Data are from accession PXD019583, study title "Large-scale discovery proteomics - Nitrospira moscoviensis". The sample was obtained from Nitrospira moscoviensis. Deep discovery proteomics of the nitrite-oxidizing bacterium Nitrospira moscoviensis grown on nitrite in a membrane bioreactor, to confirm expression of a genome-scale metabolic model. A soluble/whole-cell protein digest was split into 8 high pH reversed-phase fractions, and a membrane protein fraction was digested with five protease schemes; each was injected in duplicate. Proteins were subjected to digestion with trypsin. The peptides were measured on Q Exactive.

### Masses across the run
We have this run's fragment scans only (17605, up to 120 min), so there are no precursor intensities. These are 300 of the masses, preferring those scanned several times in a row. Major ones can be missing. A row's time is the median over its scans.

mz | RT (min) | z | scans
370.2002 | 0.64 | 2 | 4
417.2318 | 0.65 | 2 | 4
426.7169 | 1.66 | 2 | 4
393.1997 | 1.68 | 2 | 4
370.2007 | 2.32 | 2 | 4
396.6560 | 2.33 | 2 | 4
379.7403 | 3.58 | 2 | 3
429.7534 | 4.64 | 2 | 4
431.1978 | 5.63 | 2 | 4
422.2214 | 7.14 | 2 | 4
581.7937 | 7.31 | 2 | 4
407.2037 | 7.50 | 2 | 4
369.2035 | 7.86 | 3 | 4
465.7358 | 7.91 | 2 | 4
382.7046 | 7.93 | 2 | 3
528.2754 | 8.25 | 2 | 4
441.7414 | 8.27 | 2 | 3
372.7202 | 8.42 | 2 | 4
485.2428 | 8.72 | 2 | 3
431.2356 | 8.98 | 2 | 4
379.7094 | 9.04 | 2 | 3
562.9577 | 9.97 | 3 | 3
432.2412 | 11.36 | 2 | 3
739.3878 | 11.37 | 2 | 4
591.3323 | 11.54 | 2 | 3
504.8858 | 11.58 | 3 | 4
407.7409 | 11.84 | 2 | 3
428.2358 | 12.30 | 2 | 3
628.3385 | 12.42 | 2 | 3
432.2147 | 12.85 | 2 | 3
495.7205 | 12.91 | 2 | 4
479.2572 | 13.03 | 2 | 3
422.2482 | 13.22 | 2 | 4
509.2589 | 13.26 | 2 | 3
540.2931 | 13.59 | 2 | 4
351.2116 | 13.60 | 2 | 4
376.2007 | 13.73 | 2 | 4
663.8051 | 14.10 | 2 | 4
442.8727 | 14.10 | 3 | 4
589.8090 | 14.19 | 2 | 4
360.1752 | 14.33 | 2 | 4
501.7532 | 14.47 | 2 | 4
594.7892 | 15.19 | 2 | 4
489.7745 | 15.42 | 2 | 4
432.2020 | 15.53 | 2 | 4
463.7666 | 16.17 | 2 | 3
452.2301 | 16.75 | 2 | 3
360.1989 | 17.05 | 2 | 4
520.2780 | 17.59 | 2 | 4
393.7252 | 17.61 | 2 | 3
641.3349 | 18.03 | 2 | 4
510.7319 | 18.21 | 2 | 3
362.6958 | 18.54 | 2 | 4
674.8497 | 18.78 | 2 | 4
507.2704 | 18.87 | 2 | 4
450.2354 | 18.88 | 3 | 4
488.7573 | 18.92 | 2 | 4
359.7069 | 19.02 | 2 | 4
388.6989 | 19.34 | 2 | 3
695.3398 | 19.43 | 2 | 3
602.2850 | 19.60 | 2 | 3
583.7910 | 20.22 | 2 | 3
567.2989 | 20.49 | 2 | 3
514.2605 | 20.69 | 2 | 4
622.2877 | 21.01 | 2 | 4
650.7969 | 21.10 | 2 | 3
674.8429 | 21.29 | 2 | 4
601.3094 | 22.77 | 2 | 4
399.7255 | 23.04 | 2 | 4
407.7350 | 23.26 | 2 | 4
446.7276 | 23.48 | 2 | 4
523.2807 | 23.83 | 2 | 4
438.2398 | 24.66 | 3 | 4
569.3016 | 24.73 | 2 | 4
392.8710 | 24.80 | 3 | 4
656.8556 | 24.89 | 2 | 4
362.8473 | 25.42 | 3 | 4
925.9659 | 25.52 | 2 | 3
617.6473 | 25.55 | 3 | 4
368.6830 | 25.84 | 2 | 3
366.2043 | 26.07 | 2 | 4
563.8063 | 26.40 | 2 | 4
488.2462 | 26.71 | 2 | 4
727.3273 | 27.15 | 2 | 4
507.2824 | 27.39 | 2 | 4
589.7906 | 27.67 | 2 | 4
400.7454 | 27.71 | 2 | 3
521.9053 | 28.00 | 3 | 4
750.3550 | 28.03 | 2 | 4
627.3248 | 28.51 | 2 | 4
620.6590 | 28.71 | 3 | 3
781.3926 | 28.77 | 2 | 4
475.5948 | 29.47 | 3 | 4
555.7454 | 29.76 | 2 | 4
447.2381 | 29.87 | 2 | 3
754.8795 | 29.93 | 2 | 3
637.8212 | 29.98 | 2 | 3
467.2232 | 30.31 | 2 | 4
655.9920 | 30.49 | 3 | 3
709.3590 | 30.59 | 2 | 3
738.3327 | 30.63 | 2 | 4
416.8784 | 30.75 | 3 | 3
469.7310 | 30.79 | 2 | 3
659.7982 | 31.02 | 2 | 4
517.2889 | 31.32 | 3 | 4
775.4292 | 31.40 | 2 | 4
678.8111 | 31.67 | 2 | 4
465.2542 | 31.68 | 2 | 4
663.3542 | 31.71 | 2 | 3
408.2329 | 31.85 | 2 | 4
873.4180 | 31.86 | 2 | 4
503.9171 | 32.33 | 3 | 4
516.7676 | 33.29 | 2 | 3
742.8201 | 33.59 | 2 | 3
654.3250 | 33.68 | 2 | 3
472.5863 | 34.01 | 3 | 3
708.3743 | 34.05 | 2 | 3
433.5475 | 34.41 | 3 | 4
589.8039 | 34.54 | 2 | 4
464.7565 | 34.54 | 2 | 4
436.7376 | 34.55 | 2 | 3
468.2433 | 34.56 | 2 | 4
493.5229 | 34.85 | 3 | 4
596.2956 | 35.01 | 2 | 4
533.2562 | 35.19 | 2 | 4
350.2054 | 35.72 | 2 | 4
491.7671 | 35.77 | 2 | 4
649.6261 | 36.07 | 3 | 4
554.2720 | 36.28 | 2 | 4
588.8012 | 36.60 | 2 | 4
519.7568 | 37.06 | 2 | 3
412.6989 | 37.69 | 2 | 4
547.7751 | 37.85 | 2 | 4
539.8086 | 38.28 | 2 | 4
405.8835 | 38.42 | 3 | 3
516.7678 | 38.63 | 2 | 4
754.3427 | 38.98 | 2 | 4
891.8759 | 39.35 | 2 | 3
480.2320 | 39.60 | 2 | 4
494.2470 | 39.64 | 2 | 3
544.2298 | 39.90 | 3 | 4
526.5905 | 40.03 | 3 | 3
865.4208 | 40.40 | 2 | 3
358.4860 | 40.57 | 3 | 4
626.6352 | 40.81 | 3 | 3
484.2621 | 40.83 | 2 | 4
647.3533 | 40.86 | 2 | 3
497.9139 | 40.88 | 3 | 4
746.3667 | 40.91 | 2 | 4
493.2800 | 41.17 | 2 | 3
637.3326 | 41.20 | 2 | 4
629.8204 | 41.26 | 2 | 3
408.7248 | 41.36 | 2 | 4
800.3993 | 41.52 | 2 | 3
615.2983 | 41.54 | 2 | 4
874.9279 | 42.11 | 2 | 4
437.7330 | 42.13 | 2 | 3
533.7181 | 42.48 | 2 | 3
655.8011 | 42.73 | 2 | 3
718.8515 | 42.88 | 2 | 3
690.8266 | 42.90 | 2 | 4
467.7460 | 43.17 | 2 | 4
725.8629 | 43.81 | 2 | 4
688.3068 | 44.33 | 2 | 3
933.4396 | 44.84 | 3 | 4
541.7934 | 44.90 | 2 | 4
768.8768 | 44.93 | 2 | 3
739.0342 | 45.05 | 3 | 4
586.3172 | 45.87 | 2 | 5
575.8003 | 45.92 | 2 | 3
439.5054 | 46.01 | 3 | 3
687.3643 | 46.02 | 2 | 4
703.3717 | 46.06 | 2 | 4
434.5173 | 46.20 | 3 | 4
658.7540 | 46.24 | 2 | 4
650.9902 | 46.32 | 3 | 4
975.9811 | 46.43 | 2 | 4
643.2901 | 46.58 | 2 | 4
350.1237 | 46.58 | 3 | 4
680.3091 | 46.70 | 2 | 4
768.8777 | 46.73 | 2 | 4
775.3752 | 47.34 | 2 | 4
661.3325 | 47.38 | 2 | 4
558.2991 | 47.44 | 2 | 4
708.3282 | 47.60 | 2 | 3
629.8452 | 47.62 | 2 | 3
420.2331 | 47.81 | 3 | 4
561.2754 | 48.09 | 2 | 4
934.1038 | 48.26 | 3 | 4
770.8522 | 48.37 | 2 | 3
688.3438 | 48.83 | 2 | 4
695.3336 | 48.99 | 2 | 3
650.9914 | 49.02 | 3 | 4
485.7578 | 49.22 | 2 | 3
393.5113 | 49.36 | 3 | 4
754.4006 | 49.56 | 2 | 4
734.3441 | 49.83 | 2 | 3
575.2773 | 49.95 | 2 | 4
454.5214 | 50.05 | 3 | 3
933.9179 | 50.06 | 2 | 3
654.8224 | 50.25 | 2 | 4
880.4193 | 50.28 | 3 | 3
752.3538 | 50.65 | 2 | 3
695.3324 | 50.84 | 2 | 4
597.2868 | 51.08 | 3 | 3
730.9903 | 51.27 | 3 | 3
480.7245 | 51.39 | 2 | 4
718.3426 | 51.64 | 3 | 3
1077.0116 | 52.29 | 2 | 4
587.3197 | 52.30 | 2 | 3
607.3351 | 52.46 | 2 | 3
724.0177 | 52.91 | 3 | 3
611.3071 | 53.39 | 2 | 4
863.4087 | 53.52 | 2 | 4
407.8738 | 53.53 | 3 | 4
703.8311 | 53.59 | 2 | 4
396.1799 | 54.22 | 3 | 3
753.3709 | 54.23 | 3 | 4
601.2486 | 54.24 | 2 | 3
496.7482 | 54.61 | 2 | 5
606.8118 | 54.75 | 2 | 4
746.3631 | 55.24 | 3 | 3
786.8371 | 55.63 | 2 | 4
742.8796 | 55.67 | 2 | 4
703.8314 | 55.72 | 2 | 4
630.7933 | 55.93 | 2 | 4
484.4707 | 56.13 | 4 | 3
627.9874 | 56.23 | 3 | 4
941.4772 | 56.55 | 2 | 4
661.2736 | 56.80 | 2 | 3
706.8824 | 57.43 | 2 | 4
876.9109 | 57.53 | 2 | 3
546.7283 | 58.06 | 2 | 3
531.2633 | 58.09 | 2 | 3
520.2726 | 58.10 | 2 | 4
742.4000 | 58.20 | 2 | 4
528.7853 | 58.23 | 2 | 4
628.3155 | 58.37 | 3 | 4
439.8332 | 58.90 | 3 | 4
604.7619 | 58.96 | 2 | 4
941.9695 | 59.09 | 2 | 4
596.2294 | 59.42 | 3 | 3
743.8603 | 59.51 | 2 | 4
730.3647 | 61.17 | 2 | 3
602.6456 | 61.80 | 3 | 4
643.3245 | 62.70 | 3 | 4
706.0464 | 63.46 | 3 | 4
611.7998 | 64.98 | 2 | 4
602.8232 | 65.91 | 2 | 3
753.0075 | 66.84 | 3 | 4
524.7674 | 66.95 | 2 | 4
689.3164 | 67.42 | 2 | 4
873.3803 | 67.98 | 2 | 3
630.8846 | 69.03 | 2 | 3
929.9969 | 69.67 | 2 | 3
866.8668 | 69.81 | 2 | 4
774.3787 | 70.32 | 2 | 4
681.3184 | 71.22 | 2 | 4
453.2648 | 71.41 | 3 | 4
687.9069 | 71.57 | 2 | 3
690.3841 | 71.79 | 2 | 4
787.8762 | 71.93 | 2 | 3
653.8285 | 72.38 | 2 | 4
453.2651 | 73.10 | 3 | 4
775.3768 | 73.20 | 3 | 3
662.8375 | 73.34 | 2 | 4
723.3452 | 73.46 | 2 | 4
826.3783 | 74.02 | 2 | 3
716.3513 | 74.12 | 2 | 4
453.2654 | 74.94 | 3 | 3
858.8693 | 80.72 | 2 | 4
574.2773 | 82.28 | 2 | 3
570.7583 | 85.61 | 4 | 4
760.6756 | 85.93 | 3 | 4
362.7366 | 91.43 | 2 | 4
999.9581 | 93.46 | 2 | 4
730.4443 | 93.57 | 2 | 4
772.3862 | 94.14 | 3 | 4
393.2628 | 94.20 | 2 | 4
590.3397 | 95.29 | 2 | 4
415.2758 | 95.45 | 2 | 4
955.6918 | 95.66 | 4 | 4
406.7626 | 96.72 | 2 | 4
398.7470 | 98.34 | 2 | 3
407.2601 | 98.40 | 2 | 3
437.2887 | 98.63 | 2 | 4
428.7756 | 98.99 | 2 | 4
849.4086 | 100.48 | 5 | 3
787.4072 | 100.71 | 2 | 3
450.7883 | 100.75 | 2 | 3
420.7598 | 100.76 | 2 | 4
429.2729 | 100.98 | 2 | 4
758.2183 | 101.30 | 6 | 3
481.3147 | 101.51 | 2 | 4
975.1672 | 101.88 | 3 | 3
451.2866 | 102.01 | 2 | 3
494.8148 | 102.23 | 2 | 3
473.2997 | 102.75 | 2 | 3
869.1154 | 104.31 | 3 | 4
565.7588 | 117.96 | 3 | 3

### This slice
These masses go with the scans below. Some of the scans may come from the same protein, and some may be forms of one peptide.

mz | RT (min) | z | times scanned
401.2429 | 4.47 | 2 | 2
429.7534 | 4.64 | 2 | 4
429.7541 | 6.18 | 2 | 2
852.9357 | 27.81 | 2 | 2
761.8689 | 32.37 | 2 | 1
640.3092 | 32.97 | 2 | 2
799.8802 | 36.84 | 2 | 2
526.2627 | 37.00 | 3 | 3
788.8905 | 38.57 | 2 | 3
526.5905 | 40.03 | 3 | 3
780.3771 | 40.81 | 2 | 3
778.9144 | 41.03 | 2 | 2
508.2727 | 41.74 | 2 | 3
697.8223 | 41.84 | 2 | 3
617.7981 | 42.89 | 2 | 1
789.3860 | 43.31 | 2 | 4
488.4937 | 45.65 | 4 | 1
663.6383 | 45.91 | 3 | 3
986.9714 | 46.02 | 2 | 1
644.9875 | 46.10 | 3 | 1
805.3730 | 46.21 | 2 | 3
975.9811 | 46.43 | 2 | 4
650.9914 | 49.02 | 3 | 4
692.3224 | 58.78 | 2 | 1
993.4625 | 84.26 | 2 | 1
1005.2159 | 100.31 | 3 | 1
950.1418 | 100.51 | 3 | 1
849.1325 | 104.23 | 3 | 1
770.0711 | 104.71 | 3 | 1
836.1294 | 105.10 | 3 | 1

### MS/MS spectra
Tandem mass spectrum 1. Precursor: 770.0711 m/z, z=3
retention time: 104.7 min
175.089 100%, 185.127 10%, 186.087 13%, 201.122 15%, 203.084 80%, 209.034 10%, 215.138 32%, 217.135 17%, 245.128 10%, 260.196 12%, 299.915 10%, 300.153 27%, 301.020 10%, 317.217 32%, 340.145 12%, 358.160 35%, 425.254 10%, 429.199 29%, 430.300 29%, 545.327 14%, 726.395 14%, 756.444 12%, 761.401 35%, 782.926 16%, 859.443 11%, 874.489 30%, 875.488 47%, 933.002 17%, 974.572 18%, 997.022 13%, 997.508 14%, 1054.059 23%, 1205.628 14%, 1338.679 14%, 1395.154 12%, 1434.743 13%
Peak labels: none made
Assignment: no peptide assigned

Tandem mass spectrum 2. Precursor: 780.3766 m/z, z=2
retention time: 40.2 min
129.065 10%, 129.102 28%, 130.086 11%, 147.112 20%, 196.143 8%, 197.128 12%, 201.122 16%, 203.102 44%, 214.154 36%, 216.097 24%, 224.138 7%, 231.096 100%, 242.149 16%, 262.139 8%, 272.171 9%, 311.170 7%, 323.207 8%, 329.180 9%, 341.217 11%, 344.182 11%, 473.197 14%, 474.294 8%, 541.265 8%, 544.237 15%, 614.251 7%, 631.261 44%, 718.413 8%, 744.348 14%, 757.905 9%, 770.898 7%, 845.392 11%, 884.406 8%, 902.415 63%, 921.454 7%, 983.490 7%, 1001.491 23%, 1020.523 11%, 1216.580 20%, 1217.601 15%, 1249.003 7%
Peak labels:
y1-H2O+: 129.10
y1-NH3+: 130.09
y1+: 147.11
int IS: 201.12
a2+: 203.10
int SQ: 216.10
b2+: 231.10
y2+: 262.14
int ISQ-H2O: 311.17
int ISQ: 329.18
b3+: 344.18
y4+: 473.20
b5-H2O+: 541.27
y5+: 544.24
y6-NH3+: 614.25
y6+: 631.26
y7+: 744.35
y8+: 845.39
y9-H2O+: 884.41
y9+: 902.42
y10-H2O+: 983.49
y10+: 1001.49
y12+: 1216.58
Assignment: TEISQVGTISAN(-17.03)NDK
ID confidence: possible, 40%
Also possible: TEISQVGTISANN(-17.03)DK (unlikely, 35%)

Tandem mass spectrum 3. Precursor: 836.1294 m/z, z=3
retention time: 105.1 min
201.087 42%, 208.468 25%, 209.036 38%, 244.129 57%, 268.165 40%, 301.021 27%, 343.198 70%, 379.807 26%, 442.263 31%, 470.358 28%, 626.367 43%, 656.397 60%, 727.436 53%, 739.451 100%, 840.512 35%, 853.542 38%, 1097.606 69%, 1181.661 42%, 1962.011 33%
Peak labels:
int AE: 201.09
y2+: 244.13
y3+: 343.20
y4+: 442.26
b6+: 626.37
y6+: 656.40
y7+: 727.44
b7+: 739.45
y8+: 840.51
y11+: 1097.61
b11+: 1181.66
Assignment: MGKPLVIIAEEVEGEALATLVVN(-17.03)K
ID confidence: possible, 40%

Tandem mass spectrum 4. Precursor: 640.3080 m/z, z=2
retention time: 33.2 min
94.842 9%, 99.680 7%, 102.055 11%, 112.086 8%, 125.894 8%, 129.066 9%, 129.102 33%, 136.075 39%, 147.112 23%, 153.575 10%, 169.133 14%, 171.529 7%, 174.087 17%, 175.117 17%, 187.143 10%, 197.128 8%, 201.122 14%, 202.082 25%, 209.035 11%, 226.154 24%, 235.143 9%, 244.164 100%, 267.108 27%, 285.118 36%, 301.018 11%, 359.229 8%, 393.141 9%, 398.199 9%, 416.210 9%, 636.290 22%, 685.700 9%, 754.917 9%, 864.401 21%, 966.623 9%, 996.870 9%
Peak labels:
Imm-E: 102.06
y1-H2O+: 129.10
Imm-Y: 136.08
y1+: 147.11
a2+: 174.09
b2+: 202.08
y2-H2O+: 226.15
y2+: 244.16
b3-H2O+: 285.12
b4-H2O+: 398.20
b4+: 416.21
y6+: 636.29
b8+: 864.40
Assignment: NSTIVEGYGDPK
ID confidence: confident, 99%

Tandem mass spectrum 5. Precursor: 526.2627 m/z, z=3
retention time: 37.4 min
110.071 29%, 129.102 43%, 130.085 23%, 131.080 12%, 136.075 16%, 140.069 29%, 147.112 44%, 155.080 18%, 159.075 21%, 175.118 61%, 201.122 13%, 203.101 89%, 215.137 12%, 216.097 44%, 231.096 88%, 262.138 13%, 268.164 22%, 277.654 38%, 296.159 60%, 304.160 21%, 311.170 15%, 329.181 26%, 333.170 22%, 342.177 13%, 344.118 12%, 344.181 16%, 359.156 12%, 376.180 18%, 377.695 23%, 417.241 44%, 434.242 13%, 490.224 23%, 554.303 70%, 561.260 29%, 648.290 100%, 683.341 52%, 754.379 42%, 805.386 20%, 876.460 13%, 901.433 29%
Peak labels:
y1-H2O+: 129.10
y1-NH3+: 130.09
y1+: 147.11
a2+: 203.10
b2+: 231.10
y2+: 262.14
int ISQ-H2O: 311.17
int ISQ: 329.18
int NND: 344.12
b3+: 344.18
y3-NH3+: 359.16
y3+: 376.18
y4+: 490.22
y5+: 561.26
y6+: 648.29
y9-H2O+: 901.43
Assignment: TEISQVGTISANNDK
ID confidence: confident, 99%

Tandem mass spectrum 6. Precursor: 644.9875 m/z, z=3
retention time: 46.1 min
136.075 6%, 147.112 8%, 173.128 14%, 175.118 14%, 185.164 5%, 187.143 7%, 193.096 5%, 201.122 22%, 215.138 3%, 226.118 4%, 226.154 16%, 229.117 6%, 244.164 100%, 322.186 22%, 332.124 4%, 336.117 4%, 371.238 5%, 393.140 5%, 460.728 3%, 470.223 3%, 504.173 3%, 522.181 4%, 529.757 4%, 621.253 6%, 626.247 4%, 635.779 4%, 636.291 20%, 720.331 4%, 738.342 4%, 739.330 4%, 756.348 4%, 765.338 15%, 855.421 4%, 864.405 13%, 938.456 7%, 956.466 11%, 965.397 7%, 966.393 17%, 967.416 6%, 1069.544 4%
Peak labels:
Imm-Y: 136.08
y1+: 147.11
a2+: 173.13
int TI-CO: 187.14
b2+: 201.12
int TI: 215.14
int KD(-18.01): 226.12
y2-H2O+: 226.15
int ID: 229.12
y2+: 244.16
int YGD: 336.12
int GYGD: 393.14
b9-NH3++: 470.22
y6+: 636.29
y7+: 765.34
b8+: 855.42
y8+: 864.41
b9-H2O+: 938.46
b9+: 956.47
b10+: 1069.54
Assignment: VTIDKD(-18.01)NSTIVEGYGDPK
ID confidence: unlikely, 15%
Also possible: VTID(-18.01)KDNSTIVEGYGDPK (unlikely, 15%)

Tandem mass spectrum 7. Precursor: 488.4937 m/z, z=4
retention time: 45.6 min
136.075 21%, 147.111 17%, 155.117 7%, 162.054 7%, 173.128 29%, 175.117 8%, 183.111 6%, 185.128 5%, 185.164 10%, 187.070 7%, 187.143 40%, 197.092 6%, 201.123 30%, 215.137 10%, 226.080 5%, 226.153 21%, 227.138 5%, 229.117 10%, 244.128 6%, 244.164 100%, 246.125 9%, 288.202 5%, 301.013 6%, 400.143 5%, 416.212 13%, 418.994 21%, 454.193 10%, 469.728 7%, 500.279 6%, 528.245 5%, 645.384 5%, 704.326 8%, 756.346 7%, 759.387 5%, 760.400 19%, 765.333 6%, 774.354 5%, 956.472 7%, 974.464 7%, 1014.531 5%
Peak labels:
Imm-Y: 136.08
y1+: 147.11
a2+: 173.13
b2-H2O+: 183.11
int EG: 187.07
int TI-CO: 187.14
b2+: 201.12
int TI: 215.14
y2-H2O+: 226.15
y2-NH3+: 227.14
int ID: 229.12
int DK: 244.13
y2+: 244.16
y4+: 416.21
y7+: 765.33
b9-H2O+: 956.47
b9+: 974.46
Assignment: VTIDKDNSTIVEGYGDPK
ID confidence: probable, 90%

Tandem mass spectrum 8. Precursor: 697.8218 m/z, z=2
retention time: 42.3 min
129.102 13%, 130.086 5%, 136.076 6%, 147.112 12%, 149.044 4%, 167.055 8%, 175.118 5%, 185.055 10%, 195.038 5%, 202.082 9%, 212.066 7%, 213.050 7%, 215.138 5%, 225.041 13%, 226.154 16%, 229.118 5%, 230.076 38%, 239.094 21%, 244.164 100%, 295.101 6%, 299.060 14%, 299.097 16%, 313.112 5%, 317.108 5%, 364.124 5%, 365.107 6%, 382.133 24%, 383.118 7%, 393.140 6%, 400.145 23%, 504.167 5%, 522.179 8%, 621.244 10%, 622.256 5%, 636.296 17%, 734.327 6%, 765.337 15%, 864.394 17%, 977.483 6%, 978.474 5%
Relative to scan 4, this peptide measures about 115.03 Da heavier. Shared peaks include that scan's y1+, y2+ and y6+. Moved by the same mass: that scan's b2+ to 317.11 (b3+ here).
Peak labels:
y1-H2O+: 129.10
y1-NH3+: 130.09
Imm-Y: 136.08
y1+: 147.11
a2+: 202.08
b2-H2O+: 212.07
b2-NH3+: 213.05
int TI: 215.14
y2-H2O+: 226.15
int VE: 229.12
b2+: 230.08
y2+: 244.16
b3-H2O+: 299.10
b3+: 317.11
int GYGD: 393.14
b4-H2O+: 400.15
y6+: 636.30
y7+: 765.34
y9+: 977.48
Assignment: DNSTIVEGYGDPK
ID confidence: confident, 99%

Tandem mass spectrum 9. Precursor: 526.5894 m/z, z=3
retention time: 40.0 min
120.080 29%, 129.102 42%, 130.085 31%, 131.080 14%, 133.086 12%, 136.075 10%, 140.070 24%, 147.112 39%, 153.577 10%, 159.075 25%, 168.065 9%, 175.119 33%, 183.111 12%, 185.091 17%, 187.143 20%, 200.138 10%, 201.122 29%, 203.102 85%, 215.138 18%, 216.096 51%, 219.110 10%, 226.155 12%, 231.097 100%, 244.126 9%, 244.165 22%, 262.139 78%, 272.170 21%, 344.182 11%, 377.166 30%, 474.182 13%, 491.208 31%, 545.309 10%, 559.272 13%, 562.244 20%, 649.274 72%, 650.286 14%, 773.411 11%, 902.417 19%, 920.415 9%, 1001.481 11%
Compared with scan 5, this peptide measures about 0.98 Da heavier. The peaks in common include that scan's b2+, b3+, y1+ and y2+. Moved by the same mass: that scan's y3+ to 377.17, y4+ to 491.21, y5+ to 562.24, y6+ to 649.27.
Peak labels:
y1-H2O+: 129.10
y1-NH3+: 130.09
int GT-CO: 131.08
y1+: 147.11
int GT: 159.08
int IS-H2O: 183.11
int TI-CO: 187.14
int IS: 201.12
a2+: 203.10
int TI: 215.14
int SQ: 216.10
b2+: 231.10
y2-H2O+: 244.13
y2+: 262.14
b3+: 344.18
y3+: 377.17
y4-NH3+: 474.18
y4+: 491.21
b5+: 559.27
y5+: 562.24
y6+: 649.27
y9-H2O+: 902.42
y10-H2O+: 1001.48
Assignment: TEISQVGTISANN(+0.98)DK
ID confidence: confident, 98%

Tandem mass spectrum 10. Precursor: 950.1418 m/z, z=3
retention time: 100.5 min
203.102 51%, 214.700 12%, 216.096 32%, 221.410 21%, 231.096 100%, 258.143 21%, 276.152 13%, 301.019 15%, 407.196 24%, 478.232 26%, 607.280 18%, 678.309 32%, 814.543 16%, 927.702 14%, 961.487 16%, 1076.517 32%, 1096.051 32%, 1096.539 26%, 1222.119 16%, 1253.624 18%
Peak labels:
a2+: 203.10
int SQ: 216.10
b2+: 231.10
y2-H2O+: 258.14
y2+: 276.15
y3+: 407.20
y4+: 478.23
y5+: 607.28
y6+: 678.31
y10+: 1076.52
y21++: 1096.05
Assignment: TEISQVGTISANNDKTIGDLIAEAMEK
ID confidence: probable, 90%

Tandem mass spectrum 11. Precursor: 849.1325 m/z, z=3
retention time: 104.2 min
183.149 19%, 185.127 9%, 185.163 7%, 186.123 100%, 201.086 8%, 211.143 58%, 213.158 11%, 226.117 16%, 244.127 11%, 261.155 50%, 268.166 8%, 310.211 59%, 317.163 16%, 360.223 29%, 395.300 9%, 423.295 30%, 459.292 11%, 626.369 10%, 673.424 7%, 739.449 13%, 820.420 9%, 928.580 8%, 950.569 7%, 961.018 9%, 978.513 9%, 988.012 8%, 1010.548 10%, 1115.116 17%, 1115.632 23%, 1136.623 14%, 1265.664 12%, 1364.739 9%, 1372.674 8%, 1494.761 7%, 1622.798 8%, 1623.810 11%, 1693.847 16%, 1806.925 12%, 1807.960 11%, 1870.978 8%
Peak labels:
y2-NH3+: 244.13
y2+: 261.16
int PLV: 310.21
b3+: 317.16
y3+: 360.22
int PLVI: 423.30
y4+: 459.29
b6+: 626.37
y6+: 673.42
b7+: 739.45
y9+: 928.58
b19-H2O++: 978.51
y21++: 1115.12
y11+: 1136.62
y12+: 1265.66
y13+: 1364.74
y15+: 1622.80
y15+ iso1: 1623.81
y16+: 1693.85
y17+: 1806.93
Assignment: MGKPLVIIAEEVEGEALATLVVNK and a sodium ion in place of a proton (+21.982 Da), position not fixed by the fragments
ID confidence: probable, 90%

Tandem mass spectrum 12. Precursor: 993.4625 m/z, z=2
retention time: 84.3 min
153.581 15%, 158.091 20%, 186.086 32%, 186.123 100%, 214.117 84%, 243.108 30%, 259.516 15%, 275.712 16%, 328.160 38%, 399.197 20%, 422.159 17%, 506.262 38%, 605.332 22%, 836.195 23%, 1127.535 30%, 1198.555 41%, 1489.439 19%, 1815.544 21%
Peak labels:
int NA-CO: 158.09
int NA: 186.09
a2+: 186.12
b2+: 214.12
int NAG: 243.11
b3+: 328.16
b4+: 399.20
y4+: 506.26
y5+: 605.33
y9+: 1127.54
y10+: 1198.56
Assignment: NVNAGFNAATEEYVDMIK
ID confidence: probable, 90%

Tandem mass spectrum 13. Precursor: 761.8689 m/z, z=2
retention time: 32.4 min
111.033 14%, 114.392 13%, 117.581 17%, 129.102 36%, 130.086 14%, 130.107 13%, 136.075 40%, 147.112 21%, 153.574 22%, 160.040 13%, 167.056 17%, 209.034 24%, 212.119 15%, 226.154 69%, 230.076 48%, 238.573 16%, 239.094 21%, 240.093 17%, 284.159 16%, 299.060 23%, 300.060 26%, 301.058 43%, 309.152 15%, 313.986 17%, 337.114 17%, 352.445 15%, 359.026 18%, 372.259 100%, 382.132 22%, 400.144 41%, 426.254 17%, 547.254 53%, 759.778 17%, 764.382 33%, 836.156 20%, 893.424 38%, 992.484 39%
Relative to scan 8, this peptide measures about 128.09 Da heavier. Shared peaks include that scan's b2+ and y1+. Shifted by that mass: scan 8's y2+ to 372.26 (y3+ here).
Peak labels:
y1-H2O+: 129.10
y1-NH3+: 130.09
Imm-Y: 136.08
y1+: 147.11
b2+: 230.08
y3+: 372.26
b4-H2O+: 400.14
Assignment: DNSTIVEGYGDPKK
ID confidence: probable, 90%

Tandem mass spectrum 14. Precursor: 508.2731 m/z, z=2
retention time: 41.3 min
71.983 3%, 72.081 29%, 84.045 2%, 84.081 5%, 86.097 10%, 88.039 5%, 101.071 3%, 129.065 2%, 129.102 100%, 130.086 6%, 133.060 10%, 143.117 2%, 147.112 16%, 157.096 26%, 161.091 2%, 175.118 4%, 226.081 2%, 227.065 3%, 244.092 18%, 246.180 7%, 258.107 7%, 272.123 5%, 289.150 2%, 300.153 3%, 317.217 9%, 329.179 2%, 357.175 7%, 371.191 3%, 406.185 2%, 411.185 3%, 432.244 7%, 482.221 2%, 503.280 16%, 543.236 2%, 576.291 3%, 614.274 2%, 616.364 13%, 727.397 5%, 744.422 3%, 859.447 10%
Peak labels:
Imm-V: 72.08
Imm-Q-NH3: 84.05
Imm-K-NH3: 84.08
Imm-L/I: 86.10
Imm-D: 88.04
Imm-Q: 101.07
a2+: 129.10
y1-NH3+: 130.09
y1+: 147.11
b2+: 157.10
int N(+0.98)Q: 244.09
y2+: 246.18
int ADA: 258.11
b3+: 272.12
int LAD: 300.15
y3+: 317.22
int N(+0.98)QL: 357.18
int LADA: 371.19
y4+: 432.24
y5+: 503.28
y6+: 616.36
y7-NH3+: 727.40
y7+: 744.42
y8+: 859.45
Assignment: GVN(+0.98)QLADAVK
ID confidence: confident, 99%

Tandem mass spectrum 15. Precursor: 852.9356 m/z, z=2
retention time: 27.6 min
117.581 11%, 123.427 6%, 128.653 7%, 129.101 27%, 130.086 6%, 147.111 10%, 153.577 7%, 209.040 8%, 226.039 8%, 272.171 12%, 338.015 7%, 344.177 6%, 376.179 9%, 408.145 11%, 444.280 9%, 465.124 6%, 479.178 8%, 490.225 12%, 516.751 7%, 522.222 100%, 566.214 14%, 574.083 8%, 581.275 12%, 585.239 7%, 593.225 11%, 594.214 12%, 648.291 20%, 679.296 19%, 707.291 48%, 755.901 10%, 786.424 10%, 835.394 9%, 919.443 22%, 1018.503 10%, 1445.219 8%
Against scan 5, this peptide measures about 128.09 Da heavier. Recurring here: that scan's y1+, y3+, y4+ and y6+.
Peak labels:
y1-H2O+: 129.10
y1-NH3+: 130.09
y1+: 147.11
y3+: 376.18
y4+: 490.23
y6+: 648.29
b7+: 786.42
y9+: 919.44
y10+: 1018.50
Assignment: KTEISQVGTISANNDK
ID confidence: probable, 90%

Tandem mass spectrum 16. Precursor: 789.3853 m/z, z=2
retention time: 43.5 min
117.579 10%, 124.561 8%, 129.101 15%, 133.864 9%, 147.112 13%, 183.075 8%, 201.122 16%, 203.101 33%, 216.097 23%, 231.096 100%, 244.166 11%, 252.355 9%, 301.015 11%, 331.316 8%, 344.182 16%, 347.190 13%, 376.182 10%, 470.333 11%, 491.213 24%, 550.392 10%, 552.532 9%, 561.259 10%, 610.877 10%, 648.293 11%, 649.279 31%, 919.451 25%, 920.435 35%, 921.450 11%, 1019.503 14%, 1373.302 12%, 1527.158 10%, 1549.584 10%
Same neutral mass as scan 9, in a different charge state, but 3 min later. A modification may sit on another residue here, which would move the fragments between the two sites. Recurring here: that scan's b2+, b3+, y1+, y4+ and y6+.
Peak labels:
y1-H2O+: 129.10
y1+: 147.11
int IS: 201.12
a2+: 203.10
int SQ: 216.10
b2+: 231.10
b3+: 344.18
y3+: 376.18
y4+: 491.21
y6+: 649.28
y9+: 920.44
y10+: 1019.50
Assignment: TEISQVGTISAN(+0.98)NDK
ID confidence: probable, 90%

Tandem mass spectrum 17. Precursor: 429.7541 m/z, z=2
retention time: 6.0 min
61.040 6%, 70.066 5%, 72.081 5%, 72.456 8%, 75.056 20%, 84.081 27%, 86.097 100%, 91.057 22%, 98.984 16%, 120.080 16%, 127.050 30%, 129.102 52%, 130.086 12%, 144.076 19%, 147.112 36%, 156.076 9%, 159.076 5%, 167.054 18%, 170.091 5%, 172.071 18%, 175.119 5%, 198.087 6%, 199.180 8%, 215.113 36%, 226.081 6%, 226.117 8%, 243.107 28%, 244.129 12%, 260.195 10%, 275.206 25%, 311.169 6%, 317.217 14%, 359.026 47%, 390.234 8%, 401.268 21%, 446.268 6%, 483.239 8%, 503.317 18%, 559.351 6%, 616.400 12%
Peak labels:
Imm-K-NH3: 84.08
Imm-L/I: 86.10
y1-H2O+: 129.10
y1-NH3+: 130.09
a1+: 144.08
y1+: 147.11
b1+: 172.07
a2+: 215.11
b2-NH3+: 226.08
b2+: 243.11
int DK: 244.13
y2+: 275.21
y3+: 390.23
y4+: 503.32
y5+: 616.40
Assignment: (+57.02)-NAILDKK
ID confidence: probable, 85%

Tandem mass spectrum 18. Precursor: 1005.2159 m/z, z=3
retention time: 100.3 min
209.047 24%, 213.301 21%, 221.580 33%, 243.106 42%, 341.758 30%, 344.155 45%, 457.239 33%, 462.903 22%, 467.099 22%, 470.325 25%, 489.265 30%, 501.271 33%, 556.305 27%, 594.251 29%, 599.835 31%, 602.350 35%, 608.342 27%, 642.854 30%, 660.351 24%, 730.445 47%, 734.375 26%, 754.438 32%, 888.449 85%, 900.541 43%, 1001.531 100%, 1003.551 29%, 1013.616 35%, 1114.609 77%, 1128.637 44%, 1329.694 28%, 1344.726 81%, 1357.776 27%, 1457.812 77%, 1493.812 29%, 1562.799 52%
Peak labels:
int GGQ: 243.11
b6-NH3++: 344.16
y4+: 489.27
b9++: 501.27
b11-NH3++: 599.84
y5+: 602.35
b11++: 608.34
y6+: 730.45
b8+: 888.45
y8+: 900.54
b9+: 1001.53
y9+: 1013.62
b10+: 1114.61
b13+: 1329.69
y12+: 1344.73
y13+: 1457.81
Assignment: KAM(+15.99)LEDIAILTGGQVISEDLGIKLENVK
ID confidence: probable, 90%

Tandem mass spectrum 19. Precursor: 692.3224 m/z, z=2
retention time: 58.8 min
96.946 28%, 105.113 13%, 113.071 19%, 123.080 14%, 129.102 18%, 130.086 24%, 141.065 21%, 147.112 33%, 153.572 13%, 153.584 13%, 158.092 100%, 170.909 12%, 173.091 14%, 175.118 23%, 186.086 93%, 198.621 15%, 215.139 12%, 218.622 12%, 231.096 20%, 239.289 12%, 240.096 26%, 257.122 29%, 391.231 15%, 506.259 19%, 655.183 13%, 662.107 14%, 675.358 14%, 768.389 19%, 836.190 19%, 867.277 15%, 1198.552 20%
Peak labels:
y1-H2O+: 129.10
y1-NH3+: 130.09
y1+: 147.11
a2+: 158.09
int AT: 173.09
b2+: 186.09
int TE: 231.10
b3-NH3+: 240.10
b3+: 257.12
y3+: 391.23
y4+: 506.26
y6+: 768.39
y10+: 1198.55
Assignment: NAATEEYVDMIK
ID confidence: confident, 99%

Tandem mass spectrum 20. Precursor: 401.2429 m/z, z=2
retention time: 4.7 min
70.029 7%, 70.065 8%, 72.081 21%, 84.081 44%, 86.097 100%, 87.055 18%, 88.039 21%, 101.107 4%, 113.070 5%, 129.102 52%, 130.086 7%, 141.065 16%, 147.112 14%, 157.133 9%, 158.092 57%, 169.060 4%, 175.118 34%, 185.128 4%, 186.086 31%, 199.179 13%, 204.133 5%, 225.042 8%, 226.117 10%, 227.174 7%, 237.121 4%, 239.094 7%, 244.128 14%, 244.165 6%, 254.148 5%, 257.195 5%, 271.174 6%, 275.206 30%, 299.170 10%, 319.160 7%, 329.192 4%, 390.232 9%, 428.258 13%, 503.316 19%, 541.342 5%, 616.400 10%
Compared with scan 17, the neutral mass is about 57.02 Da lighter. Shared peaks include that scan's y1+, y2+, y3+, y4+ and y5+. Shifted by that mass: that scan's b2+ to 186.09.
Peak labels:
Imm-K-NH3: 84.08
Imm-L/I: 86.10
a1+: 87.06
Imm-D: 88.04
Imm-K: 101.11
y1-H2O+: 129.10
y1-NH3+: 130.09
y1+: 147.11
int AI-CO: 157.13
a2+: 158.09
b2-NH3+: 169.06
int AI: 185.13
b2+: 186.09
int IL-CO: 199.18
int IL: 227.17
int DK: 244.13
y2-H2O+: 257.20
a3+: 271.17
y2+: 275.21
b3+: 299.17
y3+: 390.23
y4+: 503.32
y5+: 616.40
Assignment: NAILDKK
ID confidence: confident, 99%

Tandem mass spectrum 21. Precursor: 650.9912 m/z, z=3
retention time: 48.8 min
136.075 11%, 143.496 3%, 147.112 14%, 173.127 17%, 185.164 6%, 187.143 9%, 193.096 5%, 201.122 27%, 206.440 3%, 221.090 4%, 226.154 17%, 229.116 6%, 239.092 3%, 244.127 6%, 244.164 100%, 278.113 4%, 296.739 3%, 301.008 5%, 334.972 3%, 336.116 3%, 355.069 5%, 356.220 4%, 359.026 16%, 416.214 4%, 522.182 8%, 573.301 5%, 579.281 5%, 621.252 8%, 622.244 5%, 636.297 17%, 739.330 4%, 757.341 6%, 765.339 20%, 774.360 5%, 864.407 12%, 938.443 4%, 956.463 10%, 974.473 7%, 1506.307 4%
The same neutral mass as scan 7, at another charge, but 3 min later. The peaks in common include scan 7's b2+, b9+, y1+, y2+, y4+ and y7+.
Peak labels:
Imm-Y: 136.08
y1+: 147.11
a2+: 173.13
int GY-CO: 193.10
b2+: 201.12
int GY: 221.09
y2-H2O+: 226.15
int ID: 229.12
int DK: 244.13
y2+: 244.16
int GYG: 278.11
int YGD: 336.12
y4+: 416.21
y5+: 579.28
y6+: 636.30
y7+: 765.34
y8+: 864.41
b9-H2O+: 956.46
b9+: 974.47
Assignment: VTIDKDNSTIVEGYGDPK
ID confidence: confident, 99%

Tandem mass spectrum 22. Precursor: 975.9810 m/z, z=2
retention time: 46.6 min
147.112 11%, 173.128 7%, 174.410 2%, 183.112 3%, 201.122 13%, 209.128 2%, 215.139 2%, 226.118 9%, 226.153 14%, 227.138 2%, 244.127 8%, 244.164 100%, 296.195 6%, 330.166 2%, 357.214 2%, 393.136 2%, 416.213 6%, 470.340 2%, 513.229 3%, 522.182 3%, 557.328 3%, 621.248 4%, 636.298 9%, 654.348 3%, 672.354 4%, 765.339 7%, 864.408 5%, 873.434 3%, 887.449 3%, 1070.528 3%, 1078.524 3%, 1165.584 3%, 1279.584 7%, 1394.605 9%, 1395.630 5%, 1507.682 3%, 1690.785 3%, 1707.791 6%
Same neutral mass as scan 7, in a different charge state. The peaks in common include scan 7's b2+, y1+, y2+, y4+ and y7+.
Peak labels:
y1+: 147.11
a2+: 173.13
b2-H2O+: 183.11
b2+: 201.12
int TI: 215.14
y2-H2O+: 226.15
y2-NH3+: 227.14
int DK: 244.13
y2+: 244.16
b3-H2O+: 296.20
int TID: 330.17
int IDK: 357.21
int GYGD: 393.14
y4+: 416.21
b5+: 557.33
y6+: 636.30
b6-H2O+: 654.35
b6+: 672.35
y7+: 765.34
y8+: 864.41
b8+: 873.43
b10-NH3+: 1070.53
b16-NH3+: 1690.79
b16+: 1707.79
Assignment: VTIDKDNSTIVEGYGDPK
ID confidence: confident, 99%

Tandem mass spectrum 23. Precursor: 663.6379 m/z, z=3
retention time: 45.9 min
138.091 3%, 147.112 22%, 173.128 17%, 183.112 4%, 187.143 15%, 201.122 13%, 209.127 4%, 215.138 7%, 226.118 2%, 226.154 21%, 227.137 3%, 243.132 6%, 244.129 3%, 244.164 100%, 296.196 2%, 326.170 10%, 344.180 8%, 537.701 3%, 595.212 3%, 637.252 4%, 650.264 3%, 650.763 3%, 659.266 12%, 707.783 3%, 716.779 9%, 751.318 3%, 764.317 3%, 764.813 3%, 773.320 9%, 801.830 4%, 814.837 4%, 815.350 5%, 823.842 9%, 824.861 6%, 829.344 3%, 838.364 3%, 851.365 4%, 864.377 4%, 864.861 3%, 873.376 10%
Peak labels:
y1+: 147.11
a2+: 173.13
b2-H2O+: 183.11
int TI-CO: 187.14
b2+: 201.12
int TI: 215.14
y2-H2O+: 226.15
y2-NH3+: 227.14
int DK: 244.13
y2+: 244.16
b3-H2O+: 296.20
y12-NH3++: 650.76
y15-H2O++: 829.34
b16-H2O++: 864.38
b16-NH3++: 864.86
b16++: 873.38
Assignment: VTIDKDNSTIVEGYGDPK and a calcium ion in place of two protons (+37.947 Da), position not fixed by the fragments
ID confidence: possible, 40%

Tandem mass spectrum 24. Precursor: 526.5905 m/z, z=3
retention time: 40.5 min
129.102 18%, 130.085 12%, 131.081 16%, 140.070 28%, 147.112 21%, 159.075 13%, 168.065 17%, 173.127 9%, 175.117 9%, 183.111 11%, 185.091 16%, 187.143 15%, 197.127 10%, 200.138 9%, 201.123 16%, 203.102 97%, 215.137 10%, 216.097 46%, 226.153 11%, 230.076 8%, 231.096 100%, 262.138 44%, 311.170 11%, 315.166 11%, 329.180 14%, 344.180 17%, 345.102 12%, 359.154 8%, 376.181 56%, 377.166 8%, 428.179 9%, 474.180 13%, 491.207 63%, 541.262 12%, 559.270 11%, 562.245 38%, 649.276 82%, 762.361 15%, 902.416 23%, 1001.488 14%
Same precursor as scan 9 and at about the same time. The peaks in common include that scan's b3+, b5+, y1+, y2+, y3+, y4+, y5+ and y6+.
Peak labels:
y1-H2O+: 129.10
y1-NH3+: 130.09
int GT-CO: 131.08
y1+: 147.11
int GT: 159.08
int IS-CO: 173.13
int IS-H2O: 183.11
int TI-CO: 187.14
int TI-H2O: 197.13
int IS: 201.12
a2+: 203.10
int TI: 215.14
int SQ: 216.10
int NN(+0.98): 230.08
b2+: 231.10
y2+: 262.14
int ISQ-H2O: 311.17
int SQV: 315.17
int ISQ: 329.18
b3+: 344.18
int NN(+0.98)D: 345.10
y3-H2O+: 359.15
y3+: 377.17
y4-NH3+: 474.18
y4+: 491.21
b5-H2O+: 541.26
b5+: 559.27
y5+: 562.25
y6+: 649.28
y7+: 762.36
y9-H2O+: 902.42
y10-H2O+: 1001.49
Assignment: TEISQVGTISANN(+0.98)DK
ID confidence: possible, 55%
Also possible: TEISQVGTISAN(+0.98)NDK (possible, 45%)

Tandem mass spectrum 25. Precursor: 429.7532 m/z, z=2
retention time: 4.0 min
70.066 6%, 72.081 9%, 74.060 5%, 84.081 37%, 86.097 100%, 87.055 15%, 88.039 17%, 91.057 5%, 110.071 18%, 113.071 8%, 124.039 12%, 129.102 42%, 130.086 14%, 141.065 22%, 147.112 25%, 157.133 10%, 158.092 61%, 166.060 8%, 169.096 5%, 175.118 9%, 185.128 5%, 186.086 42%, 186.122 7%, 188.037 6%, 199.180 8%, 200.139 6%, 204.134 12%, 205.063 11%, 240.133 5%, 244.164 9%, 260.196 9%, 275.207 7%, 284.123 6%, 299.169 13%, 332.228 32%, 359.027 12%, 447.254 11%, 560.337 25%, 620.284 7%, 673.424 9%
Compared with scan 20, the neutral mass is about 57.02 Da heavier. Recurring here: that scan's b2+, b3+ and y1+. Moved by the same mass: that scan's y2+ to 332.23, y3+ to 447.25, y4+ to 560.34, y5+ to 673.42.
Peak labels:
Imm-K-NH3: 84.08
Imm-L/I: 86.10
a1+: 87.06
Imm-D: 88.04
y1-H2O+: 129.10
y1-NH3+: 130.09
y1+: 147.11
int AI-CO: 157.13
a2+: 158.09
int AI: 185.13
b2+: 186.09
b3+: 299.17
y2+: 332.23
y3+: 447.25
y4+: 560.34
y5+: 673.42
Assignment: NAILDK(+57.02)K
ID confidence: likely, 70%

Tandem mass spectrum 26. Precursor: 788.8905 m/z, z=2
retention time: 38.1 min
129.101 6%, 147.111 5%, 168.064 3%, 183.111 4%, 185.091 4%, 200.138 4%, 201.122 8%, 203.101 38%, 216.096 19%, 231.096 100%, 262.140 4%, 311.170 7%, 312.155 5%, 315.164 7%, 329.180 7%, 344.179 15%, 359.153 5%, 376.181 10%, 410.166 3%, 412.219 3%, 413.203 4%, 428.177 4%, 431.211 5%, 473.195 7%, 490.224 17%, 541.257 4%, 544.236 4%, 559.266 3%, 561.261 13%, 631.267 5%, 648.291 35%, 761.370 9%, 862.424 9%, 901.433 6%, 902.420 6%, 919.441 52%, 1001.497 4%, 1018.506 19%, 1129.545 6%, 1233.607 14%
Same neutral mass as scan 5, in a different charge state. The peaks in common include that scan's b2+, b3+, y1+, y2+, y3+, y4+, y5+ and y6+.
Peak labels:
y1-H2O+: 129.10
y1+: 147.11
int IS-H2O: 183.11
int IS: 201.12
a2+: 203.10
int SQ: 216.10
b2+: 231.10
y2+: 262.14
int ISQ-H2O: 311.17
int SQV: 315.16
int ISQ: 329.18
b3+: 344.18
y3-NH3+: 359.15
y3+: 376.18
b4-H2O+: 413.20
b4+: 431.21
y4-NH3+: 473.20
y4+: 490.22
b5-H2O+: 541.26
y5-NH3+: 544.24
b5+: 559.27
y5+: 561.26
y6-NH3+: 631.27
y6+: 648.29
y7+: 761.37
y8+: 862.42
y9-H2O+: 901.43
y9-NH3+: 902.42
y9+: 919.44
y10-NH3+: 1001.50
y10+: 1018.51
y11-NH3+: 1129.55
y12+: 1233.61
Assignment: TEISQVGTISANNDK
ID confidence: confident, 99%

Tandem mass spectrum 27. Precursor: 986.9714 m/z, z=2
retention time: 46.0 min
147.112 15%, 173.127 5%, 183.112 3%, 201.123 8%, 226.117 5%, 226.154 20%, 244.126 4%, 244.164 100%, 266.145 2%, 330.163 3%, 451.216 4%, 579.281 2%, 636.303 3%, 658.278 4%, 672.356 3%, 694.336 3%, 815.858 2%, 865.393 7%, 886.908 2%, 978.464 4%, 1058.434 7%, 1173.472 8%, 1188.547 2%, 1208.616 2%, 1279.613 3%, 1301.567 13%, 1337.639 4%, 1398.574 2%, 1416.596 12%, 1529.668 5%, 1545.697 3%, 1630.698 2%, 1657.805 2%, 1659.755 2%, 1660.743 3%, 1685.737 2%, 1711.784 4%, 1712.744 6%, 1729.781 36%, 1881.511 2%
Against scan 21, this peptide measures about 21.98 Da heavier. The peaks in common include scan 21's b2+, y1+, y2+, y5+ and y6+.
Peak labels:
y1+: 147.11
a2+: 173.13
b2-H2O+: 183.11
b2+: 201.12
y2-H2O+: 226.15
y2+: 244.16
b4+: 451.22
y5+: 579.28
y6+: 636.30
b6+: 694.34
b16++: 865.39
y16++: 886.91
precursor-NH3++: 978.46
b11+: 1208.62
y12+: 1279.61
b12+: 1337.64
y15+: 1659.76
b16-H2O+: 1711.78
b16-NH3+: 1712.74
b16+: 1729.78
Assignment: VTIDKDNSTIVEGYGDPK with a sodium ion in place of a proton (+21.982 Da) (unlocalised)
ID confidence: probable, 90%

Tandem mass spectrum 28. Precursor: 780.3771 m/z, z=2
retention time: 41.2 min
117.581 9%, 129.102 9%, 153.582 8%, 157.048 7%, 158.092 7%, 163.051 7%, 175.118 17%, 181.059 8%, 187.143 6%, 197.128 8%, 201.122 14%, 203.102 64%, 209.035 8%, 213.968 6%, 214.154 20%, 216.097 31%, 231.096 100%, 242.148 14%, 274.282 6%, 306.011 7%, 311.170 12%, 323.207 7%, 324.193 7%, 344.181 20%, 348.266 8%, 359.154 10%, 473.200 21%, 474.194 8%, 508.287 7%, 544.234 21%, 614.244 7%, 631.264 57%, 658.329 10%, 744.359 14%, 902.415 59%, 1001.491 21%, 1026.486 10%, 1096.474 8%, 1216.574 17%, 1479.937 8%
Against scan 5, the neutral mass is about 17.03 Da lighter. The peaks in common include scan 5's b2+ and b3+. Shifted by that mass: that scan's y3+ to 359.15, y4+ to 473.20, y5+ to 544.23, y6+ to 631.26.
Peak labels:
y1-H2O+: 129.10
int IS: 201.12
a2+: 203.10
int SQ: 216.10
b2+: 231.10
b3+: 344.18
y3+: 359.15
y4+: 473.20
y5+: 544.23
y6-NH3+: 614.24
y6+: 631.26
b6+: 658.33
y7+: 744.36
y9+: 902.42
y10+: 1001.49
y12+: 1216.57
Assignment: TEISQVGTISANN(-17.03)DK
ID confidence: possible, 55%
Also possible: TEISQVGTISAN(-17.03)NDK (unlikely, 15%)

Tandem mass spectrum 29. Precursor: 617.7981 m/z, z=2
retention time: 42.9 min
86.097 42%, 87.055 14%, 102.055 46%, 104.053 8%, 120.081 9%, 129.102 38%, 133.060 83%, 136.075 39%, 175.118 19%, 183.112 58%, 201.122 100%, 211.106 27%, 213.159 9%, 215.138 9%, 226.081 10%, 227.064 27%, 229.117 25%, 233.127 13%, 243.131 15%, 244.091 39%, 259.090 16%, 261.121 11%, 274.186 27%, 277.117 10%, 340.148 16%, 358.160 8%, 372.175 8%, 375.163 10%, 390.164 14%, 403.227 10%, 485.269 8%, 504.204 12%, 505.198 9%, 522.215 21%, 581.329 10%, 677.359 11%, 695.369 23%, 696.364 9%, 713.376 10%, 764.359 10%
Peak labels:
Imm-L/I: 86.10
Imm-N: 87.06
a1+: 102.06
y1+: 133.06
Imm-Y: 136.08
a2+: 201.12
b2-H2O+: 211.11
int EL-CO: 215.14
b2+: 229.12
int PY-CO: 233.13
int EL: 243.13
y2-H2O+: 244.09
int PY: 261.12
b3-H2O+: 340.15
b3+: 358.16
int NPY: 375.16
int PYE: 390.16
int ELKN: 485.27
y4-H2O+: 504.20
y4-NH3+: 505.20
y4+: 522.22
b5-H2O+: 581.33
b6-H2O+: 695.37
b6-NH3+: 696.36
b6+: 713.38
y6+: 764.36
Assignment: EVELKNPYEN
ID confidence: confident, 99%

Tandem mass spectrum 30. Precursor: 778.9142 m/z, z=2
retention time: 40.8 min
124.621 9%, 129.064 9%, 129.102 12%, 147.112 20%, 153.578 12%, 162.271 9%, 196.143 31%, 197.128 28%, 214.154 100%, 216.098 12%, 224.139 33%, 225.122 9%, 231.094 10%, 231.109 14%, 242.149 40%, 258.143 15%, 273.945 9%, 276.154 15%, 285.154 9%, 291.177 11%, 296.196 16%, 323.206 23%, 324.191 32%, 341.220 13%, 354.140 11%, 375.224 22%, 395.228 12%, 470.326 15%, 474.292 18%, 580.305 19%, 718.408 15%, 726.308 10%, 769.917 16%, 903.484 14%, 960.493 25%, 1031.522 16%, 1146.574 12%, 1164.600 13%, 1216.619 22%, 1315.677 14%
Peak labels:
int AG: 129.06
y1-H2O+: 129.10
y1+: 147.11
a2+: 214.15
b2-H2O+: 224.14
b2-NH3+: 225.12
b2+: 242.15
y2-H2O+: 258.14
y2+: 276.15
int VAN: 285.15
b3-H2O+: 323.21
b3-NH3+: 324.19
b3+: 341.22
y3+: 375.22
b4-NH3+: 395.23
y4+: 474.29
b6-NH3+: 580.31
precursor-H2O++: 769.92
y9+: 903.48
y10+: 960.49
y11+: 1031.52
b13-H2O+: 1164.60
y13+: 1216.62
y14+: 1315.68
Assignment: QIVANAGGEGSVVVEK
ID confidence: confident, 99%

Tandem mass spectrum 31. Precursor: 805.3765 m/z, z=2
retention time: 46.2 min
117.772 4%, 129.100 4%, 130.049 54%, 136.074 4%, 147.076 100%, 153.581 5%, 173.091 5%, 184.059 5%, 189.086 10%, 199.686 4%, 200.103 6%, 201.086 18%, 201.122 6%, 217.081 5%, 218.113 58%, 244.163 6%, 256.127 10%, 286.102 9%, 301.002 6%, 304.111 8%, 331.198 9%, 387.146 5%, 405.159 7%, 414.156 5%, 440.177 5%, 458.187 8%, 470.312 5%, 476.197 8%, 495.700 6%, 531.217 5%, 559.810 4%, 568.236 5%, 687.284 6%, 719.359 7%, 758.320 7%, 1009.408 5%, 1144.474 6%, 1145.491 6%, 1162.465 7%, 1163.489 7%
Peak labels:
y1-NH3+: 130.05
y1+: 147.08
int TA: 173.09
b2+: 189.09
y2-H2O+: 200.10
y2-NH3+: 201.09
int TV: 201.12
int DT: 217.08
y2+: 218.11
b3-H2O+: 286.10
b3+: 304.11
y3+: 331.20
b4-H2O+: 387.15
b4+: 405.16
b5-H2O+: 458.19
b5+: 476.20
Assignment: TSDTAGDGTTTATVLAQ
ID confidence: probable, 90%

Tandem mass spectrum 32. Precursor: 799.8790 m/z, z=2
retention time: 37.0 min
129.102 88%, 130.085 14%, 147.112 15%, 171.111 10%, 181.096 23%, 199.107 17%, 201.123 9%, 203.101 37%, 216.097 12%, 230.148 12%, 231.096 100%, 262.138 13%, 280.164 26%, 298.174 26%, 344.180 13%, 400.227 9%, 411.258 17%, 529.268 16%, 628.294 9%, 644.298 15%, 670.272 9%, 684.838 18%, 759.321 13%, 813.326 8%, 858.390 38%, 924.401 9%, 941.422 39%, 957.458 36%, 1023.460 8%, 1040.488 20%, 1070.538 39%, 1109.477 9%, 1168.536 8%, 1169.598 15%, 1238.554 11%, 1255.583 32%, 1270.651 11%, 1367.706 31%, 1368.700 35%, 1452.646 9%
Against scan 26, the neutral mass is about 21.98 Da heavier. The peaks in common include that scan's b2+, b3+ and y1+. Moved by the same mass: that scan's y6+ to 670.27, y9+ to 941.42, y10+ to 1040.49, y12+ to 1255.58.
Peak labels:
y1-H2O+: 129.10
y1-NH3+: 130.09
y1+: 147.11
int IS: 201.12
a2+: 203.10
int SQ: 216.10
b2+: 231.10
b3+: 344.18
y12++: 628.29
y6+: 670.27
y13++: 684.84
y9-NH3+: 924.40
y9+: 941.42
y10-NH3+: 1023.46
y10+: 1040.49
b11-NH3+: 1070.54
y12-NH3+: 1238.55
y12+: 1255.58
b14+: 1452.65
Assignment: TEISQVGTISANNDK with a sodium ion in place of a proton (+21.982 Da) (unlocalised)
ID confidence: probable, 90%

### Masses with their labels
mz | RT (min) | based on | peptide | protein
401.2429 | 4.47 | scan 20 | NAILDKK | groEL
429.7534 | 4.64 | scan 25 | NAILDK(+57.02)K (uncertain) | groEL, if the peptide is right
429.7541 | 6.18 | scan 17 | (+57.02)-NAILDKK | groEL
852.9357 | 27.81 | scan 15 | KTEISQVGTISANNDK | groEL
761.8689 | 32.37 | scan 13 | DNSTIVEGYGDPKK | groEL
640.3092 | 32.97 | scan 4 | NSTIVEGYGDPK | groEL
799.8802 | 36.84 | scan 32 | TEISQVGTISANNDK + a sodium ion in place of a proton (+21.982 Da) (site open) | groEL
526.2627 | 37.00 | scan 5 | TEISQVGTISANNDK | groEL
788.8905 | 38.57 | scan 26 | TEISQVGTISANNDK | groEL
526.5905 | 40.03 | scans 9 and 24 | TEISQVGTISANN(+0.98)DK | groEL
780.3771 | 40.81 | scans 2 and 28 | TEISQVGTISANN(-17.03)DK (uncertain) | groEL, if the peptide is right
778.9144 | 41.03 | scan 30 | QIVANAGGEGSVVVEK | groEL
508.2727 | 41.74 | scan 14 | GVN(+0.98)QLADAVK | groEL
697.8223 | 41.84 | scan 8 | DNSTIVEGYGDPK | groEL
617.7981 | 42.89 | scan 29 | EVELKNPYEN | groEL
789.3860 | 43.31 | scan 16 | TEISQVGTISAN(+0.98)NDK | groEL
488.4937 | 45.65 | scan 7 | VTIDKDNSTIVEGYGDPK | groEL
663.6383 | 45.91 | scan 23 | VTIDKDNSTIVEGYGDPK + a calcium ion in place of two protons (+37.947 Da) (site open) (only a guess) | groEL, if the peptide is right
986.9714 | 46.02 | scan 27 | VTIDKDNSTIVEGYGDPK + a sodium ion in place of a proton (+21.982 Da) (site open) | groEL
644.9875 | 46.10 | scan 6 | VTIDKD(-18.01)NSTIVEGYGDPK (only a guess) | groEL, if the peptide is right
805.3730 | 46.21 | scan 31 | TSDTAGDGTTTATVLAQ | groEL
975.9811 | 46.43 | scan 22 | VTIDKDNSTIVEGYGDPK | groEL
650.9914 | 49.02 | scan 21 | VTIDKDNSTIVEGYGDPK | groEL
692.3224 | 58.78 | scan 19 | NAATEEYVDMIK | groEL
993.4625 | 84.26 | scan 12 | NVNAGFNAATEEYVDMIK | groEL
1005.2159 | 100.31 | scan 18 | KAM(+15.99)LEDIAILTGGQVISEDLGIKLENVK | groEL
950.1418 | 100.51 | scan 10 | TEISQVGTISANNDKTIGDLIAEAMEK | groEL
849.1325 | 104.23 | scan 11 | MGKPLVIIAEEVEGEALATLVVNK, carrying a sodium ion in place of a proton (+21.982 Da) at an undetermined site | groEL
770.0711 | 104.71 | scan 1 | unknown | -
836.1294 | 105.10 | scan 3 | MGKPLVIIAEEVEGEALATLVVN(-17.03)K (only a guess) | groEL, if the peptide is right

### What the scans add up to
- Scans 4, 5, 7, 8, 9, 10, 11, 12, 13, 14, 15, 16, 17, 18, 19, 20, 21, 22, 24, 26, 27, 29, 30, 31 and 32: 16 peptides of Chaperonin GroEL (groEL, A0A0K2G9S5). These scans cover residues 18-27, 36-42, 58-67, 80-96, 140-167, 242-265, 285-312, 322-340, 451-466 and 472-489 of its 545 residues. Scans 2, 3, 6, 23, 25 and 28 may belong here too.